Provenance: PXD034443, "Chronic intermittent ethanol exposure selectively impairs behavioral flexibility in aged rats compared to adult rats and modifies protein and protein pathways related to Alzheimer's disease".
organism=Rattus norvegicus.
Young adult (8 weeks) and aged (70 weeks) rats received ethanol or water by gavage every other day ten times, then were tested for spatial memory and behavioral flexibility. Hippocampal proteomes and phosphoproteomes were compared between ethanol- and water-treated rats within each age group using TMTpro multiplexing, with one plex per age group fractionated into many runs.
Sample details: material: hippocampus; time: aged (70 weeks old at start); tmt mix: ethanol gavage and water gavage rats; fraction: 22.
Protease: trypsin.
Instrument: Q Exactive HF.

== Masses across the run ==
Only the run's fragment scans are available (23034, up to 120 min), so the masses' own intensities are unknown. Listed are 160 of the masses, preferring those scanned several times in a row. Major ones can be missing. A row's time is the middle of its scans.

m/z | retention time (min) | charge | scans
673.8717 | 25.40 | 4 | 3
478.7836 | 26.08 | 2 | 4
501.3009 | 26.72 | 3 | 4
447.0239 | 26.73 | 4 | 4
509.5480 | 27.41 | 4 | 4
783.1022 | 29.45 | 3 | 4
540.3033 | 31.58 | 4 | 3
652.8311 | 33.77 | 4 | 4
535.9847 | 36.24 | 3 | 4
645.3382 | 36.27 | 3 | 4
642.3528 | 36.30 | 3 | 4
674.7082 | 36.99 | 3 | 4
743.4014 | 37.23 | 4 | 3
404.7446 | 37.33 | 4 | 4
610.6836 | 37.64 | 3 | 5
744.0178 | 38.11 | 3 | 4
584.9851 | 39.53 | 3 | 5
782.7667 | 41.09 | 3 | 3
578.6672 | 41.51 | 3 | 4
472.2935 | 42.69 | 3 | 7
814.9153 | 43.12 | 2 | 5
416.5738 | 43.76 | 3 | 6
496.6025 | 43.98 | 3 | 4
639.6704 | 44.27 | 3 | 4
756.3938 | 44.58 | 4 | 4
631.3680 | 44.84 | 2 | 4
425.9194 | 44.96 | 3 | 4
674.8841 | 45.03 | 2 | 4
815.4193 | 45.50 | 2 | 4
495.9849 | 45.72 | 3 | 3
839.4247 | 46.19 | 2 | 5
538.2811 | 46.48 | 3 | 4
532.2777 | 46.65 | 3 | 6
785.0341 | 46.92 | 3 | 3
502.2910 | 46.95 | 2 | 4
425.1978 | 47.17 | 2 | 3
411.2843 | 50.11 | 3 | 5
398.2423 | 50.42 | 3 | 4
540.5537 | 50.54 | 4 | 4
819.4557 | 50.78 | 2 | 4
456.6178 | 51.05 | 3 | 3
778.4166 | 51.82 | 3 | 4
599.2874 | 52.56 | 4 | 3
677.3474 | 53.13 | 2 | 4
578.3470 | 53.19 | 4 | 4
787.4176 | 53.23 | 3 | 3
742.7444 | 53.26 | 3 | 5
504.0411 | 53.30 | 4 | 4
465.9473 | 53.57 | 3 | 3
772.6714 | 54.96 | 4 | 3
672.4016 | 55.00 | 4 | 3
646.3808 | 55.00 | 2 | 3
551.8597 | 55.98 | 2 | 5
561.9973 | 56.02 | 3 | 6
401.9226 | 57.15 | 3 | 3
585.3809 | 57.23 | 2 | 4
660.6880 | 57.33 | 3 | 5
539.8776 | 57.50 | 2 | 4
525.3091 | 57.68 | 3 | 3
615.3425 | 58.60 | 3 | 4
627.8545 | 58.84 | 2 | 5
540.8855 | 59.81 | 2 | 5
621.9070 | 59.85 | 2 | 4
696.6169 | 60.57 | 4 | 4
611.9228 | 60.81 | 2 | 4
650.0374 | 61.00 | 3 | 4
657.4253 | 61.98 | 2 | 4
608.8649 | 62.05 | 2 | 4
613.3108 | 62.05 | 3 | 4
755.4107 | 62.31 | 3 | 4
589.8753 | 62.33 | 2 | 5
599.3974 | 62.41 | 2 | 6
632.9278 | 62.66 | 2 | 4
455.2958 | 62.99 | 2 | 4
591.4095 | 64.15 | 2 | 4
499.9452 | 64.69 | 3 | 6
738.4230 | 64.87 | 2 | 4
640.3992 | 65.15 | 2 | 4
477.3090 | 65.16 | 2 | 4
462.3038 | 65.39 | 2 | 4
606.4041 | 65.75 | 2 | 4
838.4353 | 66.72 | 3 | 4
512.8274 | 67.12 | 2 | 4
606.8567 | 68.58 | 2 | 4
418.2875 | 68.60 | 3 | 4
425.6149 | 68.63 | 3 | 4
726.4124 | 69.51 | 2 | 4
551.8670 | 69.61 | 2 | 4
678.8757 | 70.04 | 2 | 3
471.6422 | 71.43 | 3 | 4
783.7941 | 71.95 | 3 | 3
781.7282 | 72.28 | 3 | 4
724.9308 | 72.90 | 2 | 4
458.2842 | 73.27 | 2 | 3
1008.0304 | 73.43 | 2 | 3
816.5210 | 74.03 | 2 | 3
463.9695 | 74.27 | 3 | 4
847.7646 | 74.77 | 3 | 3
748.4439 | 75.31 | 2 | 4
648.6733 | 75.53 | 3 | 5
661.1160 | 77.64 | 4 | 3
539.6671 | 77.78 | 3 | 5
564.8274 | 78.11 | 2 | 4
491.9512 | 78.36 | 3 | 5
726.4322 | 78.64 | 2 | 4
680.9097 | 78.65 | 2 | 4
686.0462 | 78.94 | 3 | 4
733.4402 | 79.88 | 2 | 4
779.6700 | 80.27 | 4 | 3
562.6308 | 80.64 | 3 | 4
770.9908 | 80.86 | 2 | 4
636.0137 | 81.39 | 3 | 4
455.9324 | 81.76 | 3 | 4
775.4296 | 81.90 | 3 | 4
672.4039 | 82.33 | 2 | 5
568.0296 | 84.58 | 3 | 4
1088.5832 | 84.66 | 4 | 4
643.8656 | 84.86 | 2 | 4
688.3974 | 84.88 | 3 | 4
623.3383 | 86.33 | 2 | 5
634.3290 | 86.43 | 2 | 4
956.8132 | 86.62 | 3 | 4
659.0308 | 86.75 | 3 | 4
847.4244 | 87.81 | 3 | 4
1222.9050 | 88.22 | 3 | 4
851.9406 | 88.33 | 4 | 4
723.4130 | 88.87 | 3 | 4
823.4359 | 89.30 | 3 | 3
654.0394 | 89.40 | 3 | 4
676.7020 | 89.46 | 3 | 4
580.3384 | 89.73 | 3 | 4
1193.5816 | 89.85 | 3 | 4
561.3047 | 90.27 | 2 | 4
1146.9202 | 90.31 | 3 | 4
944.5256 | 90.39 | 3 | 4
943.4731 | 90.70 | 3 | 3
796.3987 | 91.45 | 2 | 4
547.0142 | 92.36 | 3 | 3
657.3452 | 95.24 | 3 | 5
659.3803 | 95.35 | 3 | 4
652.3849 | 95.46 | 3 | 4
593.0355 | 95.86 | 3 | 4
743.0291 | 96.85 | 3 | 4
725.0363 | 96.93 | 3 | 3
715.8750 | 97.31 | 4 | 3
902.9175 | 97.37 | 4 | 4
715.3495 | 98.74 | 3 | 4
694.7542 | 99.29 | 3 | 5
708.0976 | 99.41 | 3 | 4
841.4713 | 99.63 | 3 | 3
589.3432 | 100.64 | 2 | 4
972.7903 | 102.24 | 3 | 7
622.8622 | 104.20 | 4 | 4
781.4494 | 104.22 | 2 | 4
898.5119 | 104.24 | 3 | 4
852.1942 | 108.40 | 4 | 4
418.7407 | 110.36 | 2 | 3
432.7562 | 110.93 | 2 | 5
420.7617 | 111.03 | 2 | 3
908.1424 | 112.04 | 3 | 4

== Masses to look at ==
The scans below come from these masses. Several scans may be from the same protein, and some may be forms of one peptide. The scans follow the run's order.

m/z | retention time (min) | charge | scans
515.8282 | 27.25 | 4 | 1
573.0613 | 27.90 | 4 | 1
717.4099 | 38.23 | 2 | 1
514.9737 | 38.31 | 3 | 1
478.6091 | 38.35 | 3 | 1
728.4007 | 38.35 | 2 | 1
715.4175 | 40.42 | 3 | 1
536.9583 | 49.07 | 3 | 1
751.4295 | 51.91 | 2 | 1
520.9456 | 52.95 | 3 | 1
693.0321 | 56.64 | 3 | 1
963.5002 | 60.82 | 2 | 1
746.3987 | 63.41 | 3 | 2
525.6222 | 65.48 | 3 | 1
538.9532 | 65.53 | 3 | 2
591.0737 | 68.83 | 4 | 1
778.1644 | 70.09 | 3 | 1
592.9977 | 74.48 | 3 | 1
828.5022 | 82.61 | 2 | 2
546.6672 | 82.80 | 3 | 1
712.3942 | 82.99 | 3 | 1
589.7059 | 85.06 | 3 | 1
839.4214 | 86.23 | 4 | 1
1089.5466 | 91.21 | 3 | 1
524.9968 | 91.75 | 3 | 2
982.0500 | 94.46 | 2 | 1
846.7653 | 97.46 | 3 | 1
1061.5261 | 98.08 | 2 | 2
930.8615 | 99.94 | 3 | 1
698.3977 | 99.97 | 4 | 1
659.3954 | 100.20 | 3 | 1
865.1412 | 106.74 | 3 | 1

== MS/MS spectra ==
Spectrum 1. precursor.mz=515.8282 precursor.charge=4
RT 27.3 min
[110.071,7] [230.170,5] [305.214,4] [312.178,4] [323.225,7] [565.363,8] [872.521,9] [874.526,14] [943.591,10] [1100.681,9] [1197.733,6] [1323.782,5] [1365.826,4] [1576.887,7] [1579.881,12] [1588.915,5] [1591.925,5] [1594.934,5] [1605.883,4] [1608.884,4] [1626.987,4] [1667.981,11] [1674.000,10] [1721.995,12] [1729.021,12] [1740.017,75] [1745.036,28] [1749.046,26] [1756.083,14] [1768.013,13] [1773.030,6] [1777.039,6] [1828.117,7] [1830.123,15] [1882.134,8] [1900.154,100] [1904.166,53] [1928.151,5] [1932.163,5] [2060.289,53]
Candidate sequences:
1. (+304.21)-K(+304.21)HSRPPALGGK(+304.21): strong, 90%
From: Ribosome biogenesis regulatory protein homolog (Rrs1, A1A5P2)
Peak annotations: 110.071 -> Imm-H | 305.214 -> tag ion | 565.363 -> y3 | 943.591 -> y7 | 1100.681 -> b4-NH3 | 1197.733 -> b5-NH3 | 1323.782 -> y10 | 1365.826 -> b7-NH3 | 2060.289 -> precursor

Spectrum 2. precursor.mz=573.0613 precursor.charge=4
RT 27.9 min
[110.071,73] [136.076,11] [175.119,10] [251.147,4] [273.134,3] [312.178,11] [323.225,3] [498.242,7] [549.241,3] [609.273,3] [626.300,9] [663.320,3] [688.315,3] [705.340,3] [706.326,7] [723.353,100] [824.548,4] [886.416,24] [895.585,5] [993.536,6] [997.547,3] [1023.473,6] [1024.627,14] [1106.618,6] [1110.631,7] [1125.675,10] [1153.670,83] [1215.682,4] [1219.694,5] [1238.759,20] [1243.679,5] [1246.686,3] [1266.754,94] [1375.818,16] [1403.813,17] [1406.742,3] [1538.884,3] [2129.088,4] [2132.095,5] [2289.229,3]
Candidate sequences:
1. (+304.21)-SK(+304.21)AEELHYPQGEHR: very strong, 99%
From: Reticulocalbin-2 (Rcn2, Q62703)
Peak annotations: 110.071 -> Imm-H | 136.076 -> Imm-Y | 175.119 -> y1 | 312.178 -> y2 | 498.242 -> y4 | 549.241 -> internal PQGEH | 609.273 -> y5-NH3 | 626.300 -> y5 | 705.340 -> y6-H2O | 706.326 -> y6-NH3 | 723.353 -> y6 | 824.548 -> b2 | 886.416 -> y7 | 895.585 -> b3 | 1023.473 -> y8 | 1024.627 -> b4 | 1125.675 -> a5 | 1153.670 -> b5 | 1238.759 -> a6 | 1266.754 -> b6 | 1375.818 -> a7 | 1403.813 -> b7 | 2289.229 -> precursor

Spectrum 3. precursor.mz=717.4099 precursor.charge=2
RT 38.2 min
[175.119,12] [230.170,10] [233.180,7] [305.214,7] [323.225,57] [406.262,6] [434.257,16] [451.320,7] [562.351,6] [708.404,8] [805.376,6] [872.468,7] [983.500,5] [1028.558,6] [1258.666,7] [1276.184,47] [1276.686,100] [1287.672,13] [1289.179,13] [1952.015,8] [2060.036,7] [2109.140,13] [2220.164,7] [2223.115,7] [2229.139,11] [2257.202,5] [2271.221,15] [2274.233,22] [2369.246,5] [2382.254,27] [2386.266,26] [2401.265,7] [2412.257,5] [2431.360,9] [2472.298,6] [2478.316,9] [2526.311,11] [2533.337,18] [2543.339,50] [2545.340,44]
Candidate sequences:
1. (+304.21)-TGVYEEK(+304.21): strong, 85%
From: Calnexin (Canx, P35565)
Peak annotations: 305.214 -> tag ion | 406.262 -> b1 | 451.320 -> y1 | 562.351 -> b3 | 708.404 -> precursor-H2O²⁺ | 872.468 -> y4 | 983.500 -> b6 | 1028.558 -> y6

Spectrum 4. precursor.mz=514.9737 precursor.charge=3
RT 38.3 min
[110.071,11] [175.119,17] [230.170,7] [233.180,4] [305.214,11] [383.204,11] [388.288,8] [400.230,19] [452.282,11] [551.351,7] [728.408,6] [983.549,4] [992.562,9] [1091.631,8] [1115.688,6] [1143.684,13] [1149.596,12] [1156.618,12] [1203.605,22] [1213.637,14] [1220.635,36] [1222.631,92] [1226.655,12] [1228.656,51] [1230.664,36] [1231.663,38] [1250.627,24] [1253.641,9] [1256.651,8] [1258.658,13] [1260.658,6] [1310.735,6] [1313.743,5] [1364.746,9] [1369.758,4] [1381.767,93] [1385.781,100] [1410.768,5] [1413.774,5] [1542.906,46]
Candidate sequences:
1. (+304.21)-FVC(+57.02)K(+304.21)PGAR: strong, 90%
From: Exocyst complex component 4 (Exoc4, Q62824)
Peak annotations: 175.119 -> y1 | 305.214 -> tag ion | 383.204 -> y4-NH3 | 400.230 -> y4 | 452.282 -> b1 | 551.351 -> b2 | 992.562 -> y6 | 1091.631 -> y7 | 1115.688 -> a4 | 1143.684 -> b4 | 1542.906 -> precursor

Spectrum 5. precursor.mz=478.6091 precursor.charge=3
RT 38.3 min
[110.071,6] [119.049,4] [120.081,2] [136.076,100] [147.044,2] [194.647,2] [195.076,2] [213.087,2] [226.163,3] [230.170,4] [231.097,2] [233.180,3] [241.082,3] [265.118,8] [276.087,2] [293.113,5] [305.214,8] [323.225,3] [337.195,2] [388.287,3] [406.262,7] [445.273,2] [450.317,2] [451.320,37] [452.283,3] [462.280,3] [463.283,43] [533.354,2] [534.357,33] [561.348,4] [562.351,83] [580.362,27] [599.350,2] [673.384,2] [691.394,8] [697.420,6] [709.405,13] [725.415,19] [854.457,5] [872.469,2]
The same neutral mass as scan 3, in a different charge state and at about the same time. Recurring here: that scan's b1, b3, y1 and y4.
Candidate sequences:
1. (+304.21)-TGVYEEK(+304.21): very strong, 99%
From: Calnexin (Canx, P35565)
Peak annotations: 136.076 -> Imm-Y | 226.163 -> y1²⁺ | 265.118 -> internal YE-CO | 293.113 -> internal YE | 305.214 -> tag ion | 406.262 -> b1 | 445.273 -> b2-H2O | 451.320 -> y1 | 463.283 -> b2 | 534.357 -> a3 | 562.351 -> b3 | 580.362 -> y2 | 691.394 -> y3-H2O | 697.420 -> a4 | 709.405 -> y3 | 725.415 -> b4 | 854.457 -> b5 | 872.469 -> y4

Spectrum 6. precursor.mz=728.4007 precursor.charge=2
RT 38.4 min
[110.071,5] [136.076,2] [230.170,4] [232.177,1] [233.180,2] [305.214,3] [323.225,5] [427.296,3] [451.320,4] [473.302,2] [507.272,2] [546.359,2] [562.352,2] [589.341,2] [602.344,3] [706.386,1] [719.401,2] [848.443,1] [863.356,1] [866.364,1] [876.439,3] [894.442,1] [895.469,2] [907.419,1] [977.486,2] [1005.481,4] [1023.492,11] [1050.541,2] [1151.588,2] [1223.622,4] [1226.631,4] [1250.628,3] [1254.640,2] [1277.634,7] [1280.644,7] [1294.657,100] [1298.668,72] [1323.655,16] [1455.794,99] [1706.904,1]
Candidate sequences:
1. (+304.21)-TGVYEEK(+304.21) with a sodium ion in place of a proton (+21.982 Da); the site is not settled: weak, 40%
From: Calnexin (Canx, P35565), if the peptide is right
Peak annotations: 136.076 -> Imm-Y | 305.214 -> tag ion | 451.320 -> y1 | 562.352 -> b3 | 719.401 -> precursor-H2O²⁺ | 848.443 -> a5 | 876.439 -> b5 | 894.442 -> y4 | 977.486 -> a6 | 1005.481 -> b6 | 1050.541 -> y6 | 1455.794 -> precursor

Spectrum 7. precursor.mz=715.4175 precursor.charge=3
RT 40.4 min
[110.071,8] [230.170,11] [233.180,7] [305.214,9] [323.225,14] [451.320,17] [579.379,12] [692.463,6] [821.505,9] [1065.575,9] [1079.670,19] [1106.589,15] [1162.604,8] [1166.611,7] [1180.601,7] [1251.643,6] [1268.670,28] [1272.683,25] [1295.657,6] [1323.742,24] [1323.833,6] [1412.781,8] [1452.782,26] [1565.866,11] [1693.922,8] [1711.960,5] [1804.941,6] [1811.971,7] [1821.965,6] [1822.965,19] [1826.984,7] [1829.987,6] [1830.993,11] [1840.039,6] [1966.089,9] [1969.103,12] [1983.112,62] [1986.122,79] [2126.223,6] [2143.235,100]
Candidate sequences:
1. (+304.21)-QK(+304.21)VDEDEIQK(+304.21): very strong, 99%
From: Transcription initiation factor TFIID subunit 11 (Taf11, Q5U1X0)
Peak annotations: 305.214 -> tag ion | 451.320 -> y1 | 579.379 -> y2 | 692.463 -> y3 | 821.505 -> y4 | 1065.575 -> y6 | 1079.670 -> b4 | 1180.601 -> y7 | 1323.742 -> b6 | 1452.782 -> b7 | 1565.866 -> b8 | 1693.922 -> b9 | 1711.960 -> y9

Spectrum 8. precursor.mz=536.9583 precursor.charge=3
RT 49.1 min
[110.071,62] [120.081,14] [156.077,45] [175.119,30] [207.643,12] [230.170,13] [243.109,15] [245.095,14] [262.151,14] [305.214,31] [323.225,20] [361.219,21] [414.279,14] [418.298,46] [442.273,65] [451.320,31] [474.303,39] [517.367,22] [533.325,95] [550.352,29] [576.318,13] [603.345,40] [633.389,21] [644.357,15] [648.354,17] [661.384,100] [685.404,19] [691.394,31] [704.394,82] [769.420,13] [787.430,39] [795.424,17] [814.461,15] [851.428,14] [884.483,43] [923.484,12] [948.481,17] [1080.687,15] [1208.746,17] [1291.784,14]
Candidate sequences:
1. (+304.21)-LDQPM(+15.99)TEIVSR: very strong, 99%
From: Ubiquitin-like modifier-activating enzyme 1 (Uba1, Q5U300)
Peak annotations: 175.119 -> y1 | 245.095 -> internal PM(+15.99) | 262.151 -> y2 | 305.214 -> tag ion | 361.219 -> y3 | 418.298 -> b1 | 474.303 -> y4 | 533.325 -> b2 | 603.345 -> y5 | 633.389 -> a3 | 644.357 -> b3-NH3 | 661.384 -> b3 | 704.394 -> y6 | 787.430 -> y7-CH4SO | 851.428 -> y7 | 884.483 -> y8-CH4SO | 948.481 -> y8

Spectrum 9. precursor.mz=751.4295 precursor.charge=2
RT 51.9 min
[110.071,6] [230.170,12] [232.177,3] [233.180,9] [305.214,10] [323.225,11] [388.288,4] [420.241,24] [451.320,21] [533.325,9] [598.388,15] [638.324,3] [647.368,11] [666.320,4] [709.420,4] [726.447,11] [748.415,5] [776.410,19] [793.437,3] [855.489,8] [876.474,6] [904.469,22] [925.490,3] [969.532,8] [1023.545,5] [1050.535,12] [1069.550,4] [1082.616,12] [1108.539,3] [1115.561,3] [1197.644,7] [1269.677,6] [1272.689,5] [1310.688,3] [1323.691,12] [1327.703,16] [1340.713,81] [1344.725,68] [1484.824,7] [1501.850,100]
Candidate sequences:
1. (+304.21)-DLNEQFK(+304.21): very strong, 99%
From: Cullin-1 (Cul1, A0A8I5Y0H0)
Peak annotations: 305.214 -> tag ion | 420.241 -> b1 | 451.320 -> y1 | 533.325 -> b2 | 598.388 -> y2 | 647.368 -> b3 | 709.420 -> y3-NH3 | 726.447 -> y3 | 748.415 -> a4 | 776.410 -> b4 | 855.489 -> y4 | 876.474 -> a5 | 904.469 -> b5 | 969.532 -> y5 | 1082.616 -> y6 | 1501.850 -> precursor

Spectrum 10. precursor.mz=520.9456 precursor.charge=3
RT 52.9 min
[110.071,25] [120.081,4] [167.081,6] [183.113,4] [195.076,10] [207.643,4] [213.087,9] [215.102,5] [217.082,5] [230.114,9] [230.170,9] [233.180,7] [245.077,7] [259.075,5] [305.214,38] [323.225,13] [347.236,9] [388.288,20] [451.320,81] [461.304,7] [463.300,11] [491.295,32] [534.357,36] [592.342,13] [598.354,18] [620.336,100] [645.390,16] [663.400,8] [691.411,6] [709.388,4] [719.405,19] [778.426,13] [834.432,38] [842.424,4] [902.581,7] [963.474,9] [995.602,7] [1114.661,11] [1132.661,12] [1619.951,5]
Candidate sequences:
1. (+304.21)-WEVDEM(+15.99)K(+304.21): very strong, 99%
From: Calnexin (Canx, P35565)
Peak annotations: 215.102 -> internal VD | 217.082 -> internal DE-CO | 245.077 -> internal DE | 305.214 -> tag ion | 451.320 -> y1 | 463.300 -> a1 | 491.295 -> b1 | 534.357 -> y2-CH4SO | 592.342 -> a2 | 598.354 -> y2 | 620.336 -> b2 | 663.400 -> y3-CH4SO | 691.411 -> a3 | 709.388 -> y3-H2O | 719.405 -> b3 | 778.426 -> y4-CH4SO | 834.432 -> b4 | 842.424 -> y4 | 963.474 -> b5

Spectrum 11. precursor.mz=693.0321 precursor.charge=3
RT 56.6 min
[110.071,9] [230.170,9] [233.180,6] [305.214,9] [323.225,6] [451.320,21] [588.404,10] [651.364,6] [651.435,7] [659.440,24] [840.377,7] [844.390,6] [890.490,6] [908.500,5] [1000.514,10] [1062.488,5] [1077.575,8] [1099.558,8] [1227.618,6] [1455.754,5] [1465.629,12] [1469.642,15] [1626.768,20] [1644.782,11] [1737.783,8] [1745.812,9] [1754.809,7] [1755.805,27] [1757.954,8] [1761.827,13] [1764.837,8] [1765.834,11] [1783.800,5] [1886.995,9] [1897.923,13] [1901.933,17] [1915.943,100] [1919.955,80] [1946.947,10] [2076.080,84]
Candidate sequences:
1. (+304.21)-TSELNLDQFHDK(+304.21) plus a sodium ion in place of a proton (+21.982 Da), site not determined: very weak, 30%
From: Calnexin (Canx, P35565), if the peptide is right
Peak annotations: 110.071 -> Imm-H | 305.214 -> tag ion | 451.320 -> y1 | 1099.558 -> b7 | 1227.618 -> b8 | 1455.754 -> y9 | 1626.768 -> b11

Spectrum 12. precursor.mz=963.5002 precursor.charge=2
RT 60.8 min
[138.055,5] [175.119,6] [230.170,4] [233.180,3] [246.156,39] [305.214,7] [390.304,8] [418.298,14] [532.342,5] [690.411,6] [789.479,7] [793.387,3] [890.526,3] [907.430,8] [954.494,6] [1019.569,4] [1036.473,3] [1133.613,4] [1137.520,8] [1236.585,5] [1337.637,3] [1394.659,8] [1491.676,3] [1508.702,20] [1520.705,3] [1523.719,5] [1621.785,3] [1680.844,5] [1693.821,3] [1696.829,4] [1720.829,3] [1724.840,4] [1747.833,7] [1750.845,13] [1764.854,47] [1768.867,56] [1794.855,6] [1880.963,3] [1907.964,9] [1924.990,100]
Candidate sequences:
1. (+304.21)-INGTVTENMSLTDAR: very strong, 99%
From: Tight junction protein 2 (Tjp2, A0ABK0LFN1)
Peak annotations: 175.119 -> y1 | 246.156 -> y2 | 305.214 -> tag ion | 390.304 -> a1 | 418.298 -> b1 | 532.342 -> b2 | 690.411 -> b4 | 789.479 -> b5 | 793.387 -> y7 | 890.526 -> b6 | 907.430 -> y8 | 954.494 -> precursor-H2O²⁺ | 1019.569 -> b7 | 1036.473 -> y9 | 1133.613 -> b8 | 1137.520 -> y10 | 1236.585 -> y11 | 1337.637 -> y12 | 1394.659 -> y13 | 1491.676 -> y14-NH3 | 1508.702 -> y14 | 1680.844 -> b13

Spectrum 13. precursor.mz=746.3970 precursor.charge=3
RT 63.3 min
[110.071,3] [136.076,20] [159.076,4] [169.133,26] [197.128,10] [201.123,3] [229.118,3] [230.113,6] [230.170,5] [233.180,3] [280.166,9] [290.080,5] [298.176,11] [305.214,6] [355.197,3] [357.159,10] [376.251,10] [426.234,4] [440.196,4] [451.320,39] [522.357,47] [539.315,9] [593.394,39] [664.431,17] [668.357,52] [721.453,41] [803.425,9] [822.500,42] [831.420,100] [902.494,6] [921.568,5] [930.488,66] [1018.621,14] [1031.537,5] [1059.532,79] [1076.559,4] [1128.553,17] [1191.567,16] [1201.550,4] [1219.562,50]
Candidate sequences:
1. (+304.21)-AYEYVEC(+57.02)PVTGAAAK(+304.21): very strong, 99%
From: Holocytochrome c-type synthase (Hccs, D3ZL85)
Peak annotations: 136.076 -> Imm-Y | 159.076 -> internal TG | 169.133 -> internal PV-CO | 197.128 -> internal PV | 201.123 -> internal VT | 229.118 -> internal VE | 230.113 -> internal TGA | 280.166 -> internal PVT-H2O | 290.080 -> internal EC(+57.02) | 298.176 -> internal PVT | 305.214 -> tag ion | 355.197 -> internal PVTG | 357.159 -> internal C(+57.02)PV | 376.251 -> b1 | 426.234 -> internal PVTGA | 451.320 -> y1 | 522.357 -> y2 | 539.315 -> b2 | 593.394 -> y3 | 664.431 -> y4 | 668.357 -> b3 | 721.453 -> y5 | 803.425 -> a4 | 822.500 -> y6 | 831.420 -> b4 | 902.494 -> a5 | 921.568 -> y7 | 930.488 -> b5 | 1018.621 -> y8 | 1031.537 -> a6 | 1059.532 -> b6 | 1191.567 -> a7 | 1201.550 -> b7-H2O | 1219.562 -> b7

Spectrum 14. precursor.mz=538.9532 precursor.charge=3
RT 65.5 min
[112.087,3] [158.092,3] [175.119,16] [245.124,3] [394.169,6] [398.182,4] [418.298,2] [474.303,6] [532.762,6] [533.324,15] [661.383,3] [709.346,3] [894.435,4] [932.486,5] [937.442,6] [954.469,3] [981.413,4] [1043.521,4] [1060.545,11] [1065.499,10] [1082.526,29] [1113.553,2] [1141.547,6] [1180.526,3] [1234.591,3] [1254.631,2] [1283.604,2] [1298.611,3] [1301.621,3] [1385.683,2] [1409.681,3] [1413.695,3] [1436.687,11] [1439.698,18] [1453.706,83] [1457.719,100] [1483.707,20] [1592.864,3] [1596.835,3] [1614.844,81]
Against scan 8, the neutral mass is about 5.98 Da heavier. Shared peaks include that scan's b1, b2, b3, y1 and y4. Moved by the same mass: that scan's y8 to 954.469.
Candidate sequences:
1. (+304.21)-LDQPMTEIVSR plus a sodium ion in place of a proton (+21.982 Da), site not determined: strong, 90%
From: Ubiquitin-like modifier-activating enzyme 1 (Uba1, Q5U300)
Peak annotations: 112.087 -> Imm-R-NH3 | 158.092 -> y1-NH3 | 175.119 -> y1 | 245.124 -> y2-NH3 | 418.298 -> b1 | 474.303 -> y4 | 532.762 -> y9-H2O²⁺ | 533.324 -> b2 | 661.383 -> b3 | 709.346 -> y6-NH3 | 937.442 -> y8-NH3 | 954.469 -> y8 | 1065.499 -> y9-NH3 | 1082.526 -> y9 | 1113.553 -> a7 | 1141.547 -> b7 | 1180.526 -> y10-NH3 | 1254.631 -> b8 | 1614.844 -> precursor

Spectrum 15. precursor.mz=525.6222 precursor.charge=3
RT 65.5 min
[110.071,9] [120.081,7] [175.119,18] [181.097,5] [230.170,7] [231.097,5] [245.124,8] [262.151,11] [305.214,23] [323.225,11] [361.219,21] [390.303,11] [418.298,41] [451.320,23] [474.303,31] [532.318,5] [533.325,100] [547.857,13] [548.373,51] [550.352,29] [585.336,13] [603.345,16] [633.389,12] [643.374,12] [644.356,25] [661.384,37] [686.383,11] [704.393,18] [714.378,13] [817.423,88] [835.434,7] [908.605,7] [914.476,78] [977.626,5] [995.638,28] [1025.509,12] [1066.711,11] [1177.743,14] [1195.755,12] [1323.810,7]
Candidate sequences: no confident match

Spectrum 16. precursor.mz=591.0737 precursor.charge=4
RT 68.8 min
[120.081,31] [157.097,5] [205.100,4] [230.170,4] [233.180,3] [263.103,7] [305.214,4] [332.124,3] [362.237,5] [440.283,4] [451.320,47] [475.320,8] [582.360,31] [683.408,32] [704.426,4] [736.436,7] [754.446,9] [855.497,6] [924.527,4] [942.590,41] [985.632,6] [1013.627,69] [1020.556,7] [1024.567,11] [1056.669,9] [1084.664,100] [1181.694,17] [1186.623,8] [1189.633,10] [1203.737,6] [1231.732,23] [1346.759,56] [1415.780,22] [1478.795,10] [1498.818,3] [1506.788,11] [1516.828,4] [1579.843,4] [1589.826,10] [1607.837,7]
Candidate sequences: not identified

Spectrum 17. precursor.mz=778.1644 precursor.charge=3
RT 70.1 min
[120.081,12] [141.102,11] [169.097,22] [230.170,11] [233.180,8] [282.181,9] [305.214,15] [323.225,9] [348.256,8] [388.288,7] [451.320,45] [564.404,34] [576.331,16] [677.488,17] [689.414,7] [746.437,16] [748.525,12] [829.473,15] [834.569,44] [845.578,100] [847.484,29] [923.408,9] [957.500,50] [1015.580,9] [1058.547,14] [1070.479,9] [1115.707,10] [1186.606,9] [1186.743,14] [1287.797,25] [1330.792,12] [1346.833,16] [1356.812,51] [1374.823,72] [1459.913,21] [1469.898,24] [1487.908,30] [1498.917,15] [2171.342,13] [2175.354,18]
Candidate sequences:
1. (+304.21)-PK(+304.21)PPSATSIPAILK(+304.21): very strong, 99%
From: Pre-mRNA-processing factor 19 (Prpf19, Q9JMJ4)
Peak annotations: 141.102 -> internal PA-CO | 169.097 -> internal PA | 282.181 -> internal IPA | 305.214 -> tag ion | 451.320 -> y1 | 564.404 -> y2 | 677.488 -> y3 | 748.525 -> y4 | 834.569 -> b2 | 845.578 -> y5 | 1115.707 -> b5 | 1186.743 -> b6 | 1287.797 -> b7 | 1346.833 -> a8 | 1356.812 -> b8-H2O | 1374.823 -> b8 | 1459.913 -> a9 | 1469.898 -> b9-H2O | 1487.908 -> b9 | 1498.917 -> y12

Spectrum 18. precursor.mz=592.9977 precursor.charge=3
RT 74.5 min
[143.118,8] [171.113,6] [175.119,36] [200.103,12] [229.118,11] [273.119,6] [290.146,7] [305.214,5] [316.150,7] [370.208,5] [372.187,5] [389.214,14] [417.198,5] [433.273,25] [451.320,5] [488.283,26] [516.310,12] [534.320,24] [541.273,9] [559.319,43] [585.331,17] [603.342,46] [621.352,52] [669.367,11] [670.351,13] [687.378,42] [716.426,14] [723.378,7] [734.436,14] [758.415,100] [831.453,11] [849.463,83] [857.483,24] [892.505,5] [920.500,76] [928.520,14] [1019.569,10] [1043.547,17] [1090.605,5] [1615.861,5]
Candidate sequences:
1. (+304.21)-QTSLDAVAQAVVDR: very strong, 99%
From: TGF-beta activated kinase 1/MAP3K7 binding protein 1 (Tab1, A0A0U1RRU5)
Peak annotations: 143.118 -> internal AV-CO | 171.113 -> internal AV | 175.119 -> y1 | 200.103 -> internal AQ | 229.118 -> internal LD | 273.119 -> y2-NH3 | 290.146 -> y2 | 305.214 -> tag ion | 316.150 -> internal SLD | 370.208 -> internal AVAQ | 372.187 -> y3-NH3 | 389.214 -> y3 | 417.198 -> internal TSLD | 433.273 -> b1 | 488.283 -> y4 | 516.310 -> b2-H2O | 534.320 -> b2 | 559.319 -> y5 | 603.342 -> b3-H2O | 621.352 -> b3 | 669.367 -> y6-H2O | 670.351 -> y6-NH3 | 687.378 -> y6 | 716.426 -> b4-H2O | 734.436 -> b4 | 758.415 -> y7 | 831.453 -> b5-H2O | 849.463 -> b5 | 857.483 -> y8 | 892.505 -> a6 | 920.500 -> b6 | 928.520 -> y9 | 1019.569 -> b7 | 1043.547 -> y10 | 1090.605 -> b8

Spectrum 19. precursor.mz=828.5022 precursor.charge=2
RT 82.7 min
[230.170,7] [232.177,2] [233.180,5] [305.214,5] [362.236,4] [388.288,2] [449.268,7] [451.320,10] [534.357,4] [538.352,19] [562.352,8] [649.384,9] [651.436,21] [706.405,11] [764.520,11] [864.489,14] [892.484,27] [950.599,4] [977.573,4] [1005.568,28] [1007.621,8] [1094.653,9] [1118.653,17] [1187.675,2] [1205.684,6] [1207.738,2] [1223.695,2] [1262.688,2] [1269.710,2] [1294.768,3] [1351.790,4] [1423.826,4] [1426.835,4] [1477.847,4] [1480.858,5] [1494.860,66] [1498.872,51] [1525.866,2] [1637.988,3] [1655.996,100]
Candidate sequences:
1. (+304.21)-GSLSGWILSK(+304.21): very strong, 99%
From: Calnexin (Canx, P35565)
Peak annotations: 305.214 -> tag ion | 362.236 -> b1 | 449.268 -> b2 | 451.320 -> y1 | 534.357 -> a3 | 538.352 -> y2 | 562.352 -> b3 | 649.384 -> b4 | 651.436 -> y3 | 706.405 -> b5 | 764.520 -> y4 | 864.489 -> a6 | 892.484 -> b6 | 950.599 -> y5 | 977.573 -> a7 | 1005.568 -> b7 | 1007.621 -> y6 | 1094.653 -> y7 | 1118.653 -> b8 | 1187.675 -> b9-H2O | 1205.684 -> b9 | 1207.738 -> y8 | 1294.768 -> y9 | 1655.996 -> precursor

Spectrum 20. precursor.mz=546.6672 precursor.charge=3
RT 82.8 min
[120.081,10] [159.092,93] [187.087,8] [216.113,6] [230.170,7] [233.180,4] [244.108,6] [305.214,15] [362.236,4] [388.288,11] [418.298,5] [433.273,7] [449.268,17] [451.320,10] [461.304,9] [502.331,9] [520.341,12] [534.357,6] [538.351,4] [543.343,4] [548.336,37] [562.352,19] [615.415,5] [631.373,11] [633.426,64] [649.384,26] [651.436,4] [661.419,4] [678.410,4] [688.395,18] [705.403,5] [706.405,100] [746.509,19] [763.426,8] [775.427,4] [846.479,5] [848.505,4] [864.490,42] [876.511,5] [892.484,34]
Candidate sequences: unidentified

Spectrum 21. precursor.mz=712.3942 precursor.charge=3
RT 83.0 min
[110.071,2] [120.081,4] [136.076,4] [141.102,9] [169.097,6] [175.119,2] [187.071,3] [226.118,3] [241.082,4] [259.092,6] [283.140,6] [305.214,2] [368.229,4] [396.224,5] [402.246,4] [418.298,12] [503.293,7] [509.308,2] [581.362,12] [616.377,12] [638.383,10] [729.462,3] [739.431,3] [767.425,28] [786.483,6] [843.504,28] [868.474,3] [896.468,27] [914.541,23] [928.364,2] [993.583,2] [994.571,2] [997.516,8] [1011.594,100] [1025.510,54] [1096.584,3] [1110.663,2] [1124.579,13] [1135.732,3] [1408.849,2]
Candidate sequences:
1. (+304.21)-LYGEEEVPAGGIITGIGR: very strong, 99%
From: Methylcrotonoyl-CoA carboxylase beta chain, mitochondrial (Mccc2, Q5XIT9)
Peak annotations: 136.076 -> Imm-Y | 141.102 -> internal PA-CO | 169.097 -> internal PA | 175.119 -> y1 | 187.071 -> internal GE | 226.118 -> internal PAG | 241.082 -> internal EE-H2O | 259.092 -> internal EE | 283.140 -> internal PAGG | 305.214 -> tag ion | 396.224 -> internal PAGGI | 402.246 -> y4 | 418.298 -> b1 | 503.293 -> y5 | 509.308 -> internal PAGGII | 581.362 -> b2 | 616.377 -> y6 | 638.383 -> b3 | 729.462 -> y7 | 739.431 -> a4 | 767.425 -> b4 | 786.483 -> y8 | 843.504 -> y9 | 868.474 -> a5 | 896.468 -> b5 | 914.541 -> y10 | 993.583 -> y11-H2O | 994.571 -> y11-NH3 | 997.516 -> a6 | 1011.594 -> y11 | 1025.510 -> b6 | 1096.584 -> a7 | 1110.663 -> y12 | 1124.579 -> b7

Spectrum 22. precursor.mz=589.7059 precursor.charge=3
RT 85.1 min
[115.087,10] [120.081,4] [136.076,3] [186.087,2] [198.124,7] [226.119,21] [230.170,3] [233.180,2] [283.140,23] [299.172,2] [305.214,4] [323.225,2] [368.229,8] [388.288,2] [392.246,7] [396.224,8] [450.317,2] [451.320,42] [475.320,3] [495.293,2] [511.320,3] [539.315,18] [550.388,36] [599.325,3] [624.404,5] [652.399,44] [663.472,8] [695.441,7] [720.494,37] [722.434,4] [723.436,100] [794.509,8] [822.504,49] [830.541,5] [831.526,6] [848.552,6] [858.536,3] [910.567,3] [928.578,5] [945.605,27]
Candidate sequences:
1. (+304.21)-SFLAVPQGLVK(+304.21): very strong, 99%
From: FKBP-associated protein, isoform CRA_a (Glmn, A6KPI8)
Peak annotations: 120.081 -> Imm-F | 186.087 -> internal QG | 198.124 -> internal PQ-CO | 226.119 -> internal PQ | 283.140 -> internal PQG | 299.172 -> internal QGL | 305.214 -> tag ion | 392.246 -> b1 | 396.224 -> internal AVPQ | 451.320 -> y1 | 495.293 -> internal PQGLV | 511.320 -> a2 | 539.315 -> b2 | 550.388 -> y2 | 624.404 -> a3 | 652.399 -> b3 | 663.472 -> y3 | 695.441 -> a4 | 720.494 -> y4 | 723.436 -> b4 | 794.509 -> a5 | 822.504 -> b5 | 831.526 -> y5-NH3 | 848.552 -> y5 | 928.578 -> y6-NH3 | 945.605 -> y6

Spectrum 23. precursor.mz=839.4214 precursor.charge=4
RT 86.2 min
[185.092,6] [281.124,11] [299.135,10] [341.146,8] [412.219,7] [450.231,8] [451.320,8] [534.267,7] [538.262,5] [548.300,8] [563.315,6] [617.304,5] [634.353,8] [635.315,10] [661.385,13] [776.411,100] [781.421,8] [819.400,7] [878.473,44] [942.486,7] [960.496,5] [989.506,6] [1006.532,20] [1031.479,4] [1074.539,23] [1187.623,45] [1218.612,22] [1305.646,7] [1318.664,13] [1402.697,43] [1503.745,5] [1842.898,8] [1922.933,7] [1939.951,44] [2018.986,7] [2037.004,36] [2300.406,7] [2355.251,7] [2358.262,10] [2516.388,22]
Candidate sequences:
1. (+304.21)-ENLDPSNLMPPPNQTPSPDQPFALSTSR: very strong, 99%
From: Holocytochrome c-type synthase (Hccs, D3ZL85)
Peak annotations: 185.092 -> internal PS | 281.124 -> internal PSN-H2O | 299.135 -> internal PSN | 341.146 -> internal PDQ | 412.219 -> internal PSNL | 450.231 -> y4 | 534.267 -> internal PPPNQ | 538.262 -> internal PPNQT | 548.300 -> b2 | 563.315 -> y5 | 634.353 -> y6 | 635.315 -> internal PPPNQT | 661.385 -> b3 | 776.411 -> b4 | 781.421 -> y7 | 878.473 -> y8 | 942.486 -> b6-H2O | 960.496 -> b6 | 989.506 -> y9-NH3 | 1006.532 -> y9 | 1074.539 -> b7 | 1187.623 -> b8 | 1218.612 -> y11 | 1305.646 -> y12 | 1318.664 -> b9 | 1402.697 -> y13 | 1503.745 -> y14 | 1842.898 -> y17 | 1922.933 -> y18-NH3 | 1939.951 -> y18 | 2018.986 -> y19-H2O | 2037.004 -> y19

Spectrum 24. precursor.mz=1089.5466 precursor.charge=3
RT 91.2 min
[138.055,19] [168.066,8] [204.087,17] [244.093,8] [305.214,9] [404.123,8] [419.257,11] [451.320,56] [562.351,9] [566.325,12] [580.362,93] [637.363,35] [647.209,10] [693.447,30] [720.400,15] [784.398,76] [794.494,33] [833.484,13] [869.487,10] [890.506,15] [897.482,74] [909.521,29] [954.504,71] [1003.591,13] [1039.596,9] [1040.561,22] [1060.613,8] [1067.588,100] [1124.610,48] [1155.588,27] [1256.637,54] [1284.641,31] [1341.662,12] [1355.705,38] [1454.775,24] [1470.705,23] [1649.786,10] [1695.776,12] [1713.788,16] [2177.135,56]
Candidate sequences:
1. (+304.21)-NFAM(+15.99)IGLGC(+57.02)GEGGEVVVTDMDTIEK(+304.21): very strong, 99%
From: Ubiquitin-like modifier-activating enzyme 1 (Uba1, Q5U300)
Peak annotations: 244.093 -> internal GEG | 305.214 -> tag ion | 404.123 -> internal GC(+57.02)GE | 419.257 -> b1 | 451.320 -> y1 | 562.351 -> y2-H2O | 566.325 -> b2 | 580.362 -> y2 | 637.363 -> b3 | 693.447 -> y3 | 720.400 -> b4-CH4SO | 784.398 -> b4 | 794.494 -> y4 | 833.484 -> b5-CH4SO | 869.487 -> a5 | 890.506 -> b6-CH4SO | 897.482 -> b5 | 909.521 -> y5 | 954.504 -> b6 | 1003.591 -> b7-CH4SO | 1039.596 -> a7 | 1040.561 -> y6 | 1060.613 -> b8-CH4SO | 1067.588 -> b7 | 1124.610 -> b8 | 1155.588 -> y7 | 1256.637 -> y8 | 1284.641 -> b9 | 1341.662 -> b10 | 1355.705 -> y9 | 1454.775 -> y10 | 1470.705 -> b11 | 1649.786 -> b14-CH4SO | 1695.776 -> b14-H2O | 1713.788 -> b14

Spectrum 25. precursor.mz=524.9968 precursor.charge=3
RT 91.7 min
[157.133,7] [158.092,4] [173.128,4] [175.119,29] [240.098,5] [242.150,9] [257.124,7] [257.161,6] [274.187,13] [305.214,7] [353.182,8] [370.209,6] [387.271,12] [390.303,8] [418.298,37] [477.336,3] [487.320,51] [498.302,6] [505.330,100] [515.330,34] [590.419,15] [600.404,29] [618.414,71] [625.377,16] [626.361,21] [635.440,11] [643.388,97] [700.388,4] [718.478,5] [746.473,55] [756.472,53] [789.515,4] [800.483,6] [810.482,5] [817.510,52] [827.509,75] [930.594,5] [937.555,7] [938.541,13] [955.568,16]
Candidate sequences:
1. (+304.21)-ISLQAIQQLVR: very strong, 99%
From: Nuclear pore complex protein Nup155 (Nup155, P37199)
Peak annotations: 158.092 -> y1-NH3 | 175.119 -> y1 | 242.150 -> internal LQ | 257.124 -> internal QQ | 257.161 -> y2-NH3 | 274.187 -> y2 | 305.214 -> tag ion | 370.209 -> internal IQQ | 387.271 -> y3 | 390.303 -> a1 | 418.298 -> b1 | 477.336 -> a2 | 487.320 -> b2-H2O | 498.302 -> y4-NH3 | 505.330 -> b2 | 515.330 -> y4 | 590.419 -> a3 | 600.404 -> b3-H2O | 618.414 -> b3 | 626.361 -> y5-NH3 | 643.388 -> y5 | 718.478 -> a4 | 746.473 -> b4 | 756.472 -> y6 | 789.515 -> a5 | 800.483 -> b5-NH3 | 810.482 -> y7-NH3 | 817.510 -> b5 | 827.509 -> y7 | 930.594 -> b6 | 938.541 -> y8-NH3 | 955.568 -> y8

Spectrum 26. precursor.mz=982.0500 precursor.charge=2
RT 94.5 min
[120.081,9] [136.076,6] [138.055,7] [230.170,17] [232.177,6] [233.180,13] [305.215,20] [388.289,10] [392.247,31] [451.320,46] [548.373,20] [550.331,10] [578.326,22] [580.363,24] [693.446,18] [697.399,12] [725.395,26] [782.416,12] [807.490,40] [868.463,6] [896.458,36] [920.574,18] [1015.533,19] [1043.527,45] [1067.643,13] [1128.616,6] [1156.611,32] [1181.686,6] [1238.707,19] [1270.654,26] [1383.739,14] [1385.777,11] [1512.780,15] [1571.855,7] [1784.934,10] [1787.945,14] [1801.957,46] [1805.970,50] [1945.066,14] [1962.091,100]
Candidate sequences:
1. (+304.21)-SWFGNFINLEK(+304.21): very strong, 99%
From: BR serine/threonine kinase 2 (Brsk2, A0A8I6ABA6)
Peak annotations: 120.081 -> Imm-F | 305.215 -> tag ion | 392.247 -> b1 | 451.320 -> y1 | 550.331 -> a2 | 578.326 -> b2 | 580.363 -> y2 | 693.446 -> y3 | 697.399 -> a3 | 725.395 -> b3 | 782.416 -> b4 | 807.490 -> y4 | 868.463 -> a5 | 896.458 -> b5 | 920.574 -> y5 | 1015.533 -> a6 | 1043.527 -> b6 | 1067.643 -> y6 | 1128.616 -> a7 | 1156.611 -> b7 | 1181.686 -> y7 | 1238.707 -> y8 | 1270.654 -> b8 | 1383.739 -> b9 | 1385.777 -> y9 | 1512.780 -> b10 | 1571.855 -> y10

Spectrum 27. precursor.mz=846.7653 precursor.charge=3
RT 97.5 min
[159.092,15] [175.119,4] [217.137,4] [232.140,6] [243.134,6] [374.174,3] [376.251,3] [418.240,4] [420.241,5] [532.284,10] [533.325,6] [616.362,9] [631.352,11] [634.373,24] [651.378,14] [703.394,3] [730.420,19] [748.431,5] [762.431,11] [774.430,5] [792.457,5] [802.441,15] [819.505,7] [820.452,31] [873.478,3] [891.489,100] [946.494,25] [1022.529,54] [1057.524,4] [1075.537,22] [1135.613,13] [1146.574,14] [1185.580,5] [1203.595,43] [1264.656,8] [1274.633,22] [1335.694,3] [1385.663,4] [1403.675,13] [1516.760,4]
Candidate sequences:
1. (+304.21)-DITWAMLEAGAETDVVNSVGR: very strong, 99%
From: Ankyrin repeat and MYND domain containing 2 (Ankmy2, A0ABK0LW01)
Peak annotations: 159.092 -> Imm-W | 175.119 -> y1 | 232.140 -> y2 | 243.134 -> internal LE | 374.174 -> internal MLE | 418.240 -> y4 | 420.241 -> b1 | 532.284 -> y5 | 533.325 -> b2 | 616.362 -> b3-H2O | 631.352 -> y6 | 634.373 -> b3 | 730.420 -> y7 | 792.457 -> a4 | 802.441 -> b4-H2O | 820.452 -> b4 | 873.478 -> b5-H2O | 891.489 -> b5 | 946.494 -> y9 | 1022.529 -> b6 | 1057.524 -> y10-H2O | 1075.537 -> y10 | 1135.613 -> b7 | 1146.574 -> y11 | 1185.580 -> y12-H2O | 1203.595 -> y12 | 1264.656 -> b8 | 1274.633 -> y13 | 1335.694 -> b9 | 1385.663 -> y14-H2O | 1403.675 -> y14 | 1516.760 -> y15

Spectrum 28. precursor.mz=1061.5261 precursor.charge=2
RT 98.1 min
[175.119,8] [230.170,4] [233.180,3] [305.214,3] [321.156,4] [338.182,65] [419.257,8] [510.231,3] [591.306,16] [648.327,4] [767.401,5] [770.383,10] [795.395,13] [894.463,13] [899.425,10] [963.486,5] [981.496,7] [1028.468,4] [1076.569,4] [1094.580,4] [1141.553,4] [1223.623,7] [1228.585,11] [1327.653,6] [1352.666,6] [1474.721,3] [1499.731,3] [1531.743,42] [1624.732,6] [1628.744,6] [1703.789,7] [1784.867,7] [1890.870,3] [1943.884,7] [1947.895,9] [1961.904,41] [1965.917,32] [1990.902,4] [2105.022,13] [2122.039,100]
Candidate sequences:
1. (+304.21)-NGDGFVSLEEFLGDYR: very strong, 99%
From: Reticulocalbin-2 (Rcn2, Q62703)
Peak annotations: 175.119 -> y1 | 305.214 -> tag ion | 321.156 -> y2-NH3 | 338.182 -> y2 | 419.257 -> b1 | 510.231 -> y4 | 591.306 -> b3 | 648.327 -> b4 | 767.401 -> a5 | 770.383 -> y6 | 795.395 -> b5 | 894.463 -> b6 | 899.425 -> y7 | 963.486 -> b7-H2O | 981.496 -> b7 | 1028.468 -> y8 | 1076.569 -> b8-H2O | 1094.580 -> b8 | 1141.553 -> y9 | 1223.623 -> b9 | 1228.585 -> y10 | 1327.653 -> y11 | 1352.666 -> b10 | 1474.721 -> y12 | 1499.731 -> b11 | 1531.743 -> y13 | 1628.744 -> y14-H2O | 1703.789 -> y15 | 1784.867 -> b14 | 2122.039 -> precursor

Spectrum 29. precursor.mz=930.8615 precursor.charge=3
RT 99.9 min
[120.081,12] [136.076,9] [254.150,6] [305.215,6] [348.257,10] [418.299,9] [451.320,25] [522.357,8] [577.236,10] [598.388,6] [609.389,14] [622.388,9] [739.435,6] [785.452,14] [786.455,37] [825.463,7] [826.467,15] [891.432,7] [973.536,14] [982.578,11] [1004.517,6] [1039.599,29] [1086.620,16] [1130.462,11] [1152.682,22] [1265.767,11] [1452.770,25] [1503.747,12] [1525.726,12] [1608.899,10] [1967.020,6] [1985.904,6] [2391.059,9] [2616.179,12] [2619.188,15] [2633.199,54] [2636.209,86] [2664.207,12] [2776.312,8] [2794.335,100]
Candidate sequences:
1. (+304.21)-IFGYPVGIIGNNGVLFSESAK(+304.21): strong, 90%
From: Methylcrotonoyl-CoA carboxylase beta chain, mitochondrial (Mccc2, Q5XIT9)
Peak annotations: 120.081 -> Imm-F | 136.076 -> Imm-Y | 305.215 -> tag ion | 418.299 -> b1 | 451.320 -> y1 | 522.357 -> y2 | 609.389 -> y3 | 622.388 -> b3 | 785.452 -> b4 | 825.463 -> y5 | 1452.770 -> y11-NH3

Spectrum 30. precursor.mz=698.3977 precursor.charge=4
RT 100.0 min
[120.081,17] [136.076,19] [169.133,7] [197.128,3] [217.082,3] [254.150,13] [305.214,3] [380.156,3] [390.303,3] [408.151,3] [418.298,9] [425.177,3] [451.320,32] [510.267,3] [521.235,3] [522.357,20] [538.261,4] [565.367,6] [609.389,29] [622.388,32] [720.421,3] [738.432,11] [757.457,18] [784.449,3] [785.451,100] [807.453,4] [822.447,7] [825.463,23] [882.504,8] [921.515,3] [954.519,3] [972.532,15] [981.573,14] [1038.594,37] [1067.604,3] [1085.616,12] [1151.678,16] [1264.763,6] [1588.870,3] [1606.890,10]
The same neutral mass as scan 29, at another charge and at about the same time. The peaks in common include that scan's b1, b3, b4, y1, y2, y3 and y5.
Candidate sequences:
1. (+304.21)-IFGYPVGIIGNNGVLFSESAK(+304.21): very strong, 99%
From: Methylcrotonoyl-CoA carboxylase beta chain, mitochondrial (Mccc2, Q5XIT9)
Peak annotations: 120.081 -> Imm-F | 136.076 -> Imm-Y | 169.133 -> internal PV-CO | 197.128 -> internal PV | 217.082 -> internal SE | 254.150 -> internal PVG | 305.214 -> tag ion | 390.303 -> a1 | 418.298 -> b1 | 451.320 -> y1 | 522.357 -> y2 | 565.367 -> b2 | 609.389 -> y3 | 622.388 -> b3 | 720.421 -> y4-H2O | 738.432 -> y4 | 757.457 -> a4 | 785.451 -> b4 | 807.453 -> y5-H2O | 825.463 -> y5 | 882.504 -> b5 | 954.519 -> y6-H2O | 972.532 -> y6 | 981.573 -> b6 | 1038.594 -> b7 | 1067.604 -> y7-H2O | 1085.616 -> y7 | 1151.678 -> b8 | 1264.763 -> b9 | 1588.870 -> b13-H2O | 1606.890 -> b13

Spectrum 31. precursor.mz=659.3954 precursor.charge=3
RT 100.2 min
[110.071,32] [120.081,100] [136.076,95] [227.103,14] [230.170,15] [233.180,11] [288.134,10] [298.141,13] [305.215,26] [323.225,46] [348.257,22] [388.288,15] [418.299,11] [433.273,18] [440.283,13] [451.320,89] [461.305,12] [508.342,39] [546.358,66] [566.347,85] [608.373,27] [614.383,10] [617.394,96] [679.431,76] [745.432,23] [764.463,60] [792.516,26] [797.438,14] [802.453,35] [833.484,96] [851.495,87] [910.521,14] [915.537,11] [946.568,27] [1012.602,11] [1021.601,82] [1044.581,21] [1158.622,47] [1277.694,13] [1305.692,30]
Candidate sequences:
1. (+304.21)-GAIAFSLGYLLDK(+304.21): very strong, 99%
From: Sodium/hydrogen exchanger 1 (Slc9a1, P26431)
Peak annotations: 120.081 -> Imm-F | 136.076 -> Imm-Y | 305.215 -> tag ion | 433.273 -> b2 | 451.320 -> y1 | 546.358 -> b3 | 566.347 -> y2 | 617.394 -> b4 | 679.431 -> y3 | 764.463 -> b5 | 792.516 -> y4 | 833.484 -> b6-H2O | 851.495 -> b6 | 946.568 -> b7-H2O | 1012.602 -> y6 | 1021.601 -> b8

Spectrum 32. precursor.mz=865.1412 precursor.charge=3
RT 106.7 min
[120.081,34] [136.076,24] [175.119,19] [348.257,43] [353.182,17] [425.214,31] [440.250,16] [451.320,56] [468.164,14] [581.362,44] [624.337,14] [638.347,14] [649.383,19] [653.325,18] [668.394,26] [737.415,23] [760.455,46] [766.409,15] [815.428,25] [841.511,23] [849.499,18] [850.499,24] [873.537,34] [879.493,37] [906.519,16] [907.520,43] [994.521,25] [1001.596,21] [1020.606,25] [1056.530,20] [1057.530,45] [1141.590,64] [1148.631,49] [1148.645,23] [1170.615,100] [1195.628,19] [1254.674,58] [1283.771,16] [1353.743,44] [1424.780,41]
Candidate sequences:
1. (+304.21)-IQDVLQM(+15.99)LLTEYLDM(+15.99)K(+304.21): strong, 90%
From: Exocyst complex component 4 (Exoc4, Q62824)
Peak annotations: 136.076 -> Imm-Y | 451.320 -> y1 | 649.383 -> y3-CH4SO | 760.455 -> b4 | 873.537 -> b5 | 1001.596 -> b6 | 1148.631 -> b7

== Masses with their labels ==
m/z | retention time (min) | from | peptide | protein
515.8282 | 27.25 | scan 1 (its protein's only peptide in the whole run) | (+304.21)-K(+304.21)HSRPPALGGK(+304.21) | Rrs1 (rests on one peptide)
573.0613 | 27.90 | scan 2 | (+304.21)-SK(+304.21)AEELHYPQGEHR | Rcn2
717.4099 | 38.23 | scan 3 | (+304.21)-TGVYEEK(+304.21) | Canx
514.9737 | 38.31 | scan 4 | (+304.21)-FVC(+57.02)K(+304.21)PGAR | Exoc4
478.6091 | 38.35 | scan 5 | (+304.21)-TGVYEEK(+304.21) | Canx
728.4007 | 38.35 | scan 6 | (+304.21)-TGVYEEK(+304.21) + a sodium ion in place of a proton (+21.982 Da) (site open) (only a guess) | Canx, if the peptide is right
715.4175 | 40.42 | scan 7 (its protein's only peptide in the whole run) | (+304.21)-QK(+304.21)VDEDEIQK(+304.21) | Taf11 (rests on one peptide)
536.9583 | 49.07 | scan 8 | (+304.21)-LDQPM(+15.99)TEIVSR | Uba1
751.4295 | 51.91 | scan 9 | (+304.21)-DLNEQFK(+304.21) | Cul1
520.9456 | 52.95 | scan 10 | (+304.21)-WEVDEM(+15.99)K(+304.21) | Canx
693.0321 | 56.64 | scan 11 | (+304.21)-TSELNLDQFHDK(+304.21) plus a sodium ion in place of a proton (+21.982 Da), site not determined (only a guess) | Canx, if the peptide is right
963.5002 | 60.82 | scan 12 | (+304.21)-INGTVTENMSLTDAR | Tjp2
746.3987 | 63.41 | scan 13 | (+304.21)-AYEYVEC(+57.02)PVTGAAAK(+304.21) | Hccs
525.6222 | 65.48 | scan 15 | unknown | -
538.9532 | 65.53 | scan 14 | (+304.21)-LDQPMTEIVSR with a sodium ion in place of a proton (+21.982 Da); the site is not settled | Uba1
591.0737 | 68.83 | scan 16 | unknown | -
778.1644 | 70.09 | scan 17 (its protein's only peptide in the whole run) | (+304.21)-PK(+304.21)PPSATSIPAILK(+304.21) | Prpf19 (rests on one peptide)
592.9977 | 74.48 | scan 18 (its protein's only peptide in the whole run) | (+304.21)-QTSLDAVAQAVVDR | Tab1 (rests on one peptide)
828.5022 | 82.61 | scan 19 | (+304.21)-GSLSGWILSK(+304.21) | Canx
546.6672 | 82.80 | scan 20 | unknown | -
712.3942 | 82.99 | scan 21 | (+304.21)-LYGEEEVPAGGIITGIGR | Mccc2
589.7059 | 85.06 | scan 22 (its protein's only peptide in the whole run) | (+304.21)-SFLAVPQGLVK(+304.21) | Glmn (rests on one peptide)
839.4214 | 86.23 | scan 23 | (+304.21)-ENLDPSNLMPPPNQTPSPDQPFALSTSR | Hccs
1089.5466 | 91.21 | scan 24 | (+304.21)-NFAM(+15.99)IGLGC(+57.02)GEGGEVVVTDMDTIEK(+304.21) | Uba1
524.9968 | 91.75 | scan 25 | (+304.21)-ISLQAIQQLVR | Nup155
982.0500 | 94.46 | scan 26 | (+304.21)-SWFGNFINLEK(+304.21) | Brsk2
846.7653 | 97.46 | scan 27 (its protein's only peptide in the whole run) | (+304.21)-DITWAMLEAGAETDVVNSVGR | Ankmy2 (rests on one peptide)
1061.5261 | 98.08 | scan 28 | (+304.21)-NGDGFVSLEEFLGDYR | Rcn2
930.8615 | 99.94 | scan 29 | (+304.21)-IFGYPVGIIGNNGVLFSESAK(+304.21) | Mccc2
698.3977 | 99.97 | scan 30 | (+304.21)-IFGYPVGIIGNNGVLFSESAK(+304.21) | Mccc2
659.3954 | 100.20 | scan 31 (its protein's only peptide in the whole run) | (+304.21)-GAIAFSLGYLLDK(+304.21) | Slc9a1 (rests on one peptide)
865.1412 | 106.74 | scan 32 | (+304.21)-IQDVLQM(+15.99)LLTEYLDM(+15.99)K(+304.21) | Exoc4

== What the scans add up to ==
- Scans 2 and 28: 2 peptides of Reticulocalbin-2 (Rcn2, Q62703). These scans cover residues 26-39 and 204-219 of its 320 residues.
- Scans 3, 5, 10 and 19: 3 peptides of Calnexin (Canx, P35565). These scans cover residues 79-88, 105-111 and 212-218 of its 591 residues. Scans 6 and 11 may belong here too.
- Scans 4 and 32: 2 peptides of Exocyst complex component 4 (Exoc4, Q62824). These scans cover residues 390-405 and 488-495 of its 975 residues.
- Scans 8, 14 and 24: 2 peptides of Ubiquitin-like modifier-activating enzyme 1 (Uba1, Q5U300). These scans cover residues 486-510 and 1011-1021 of its 1058 residues.
- Scans 13 and 23: 2 peptides of Holocytochrome c-type synthase (Hccs, D3ZL85). These scans cover residues 66-80 and 83-110 of its 274 residues.
- Scans 21, 29 and 30: 2 peptides of Methylcrotonoyl-CoA carboxylase beta chain, mitochondrial (Mccc2, Q5XIT9). These scans cover residues 108-125 and 362-382 of its 563 residues.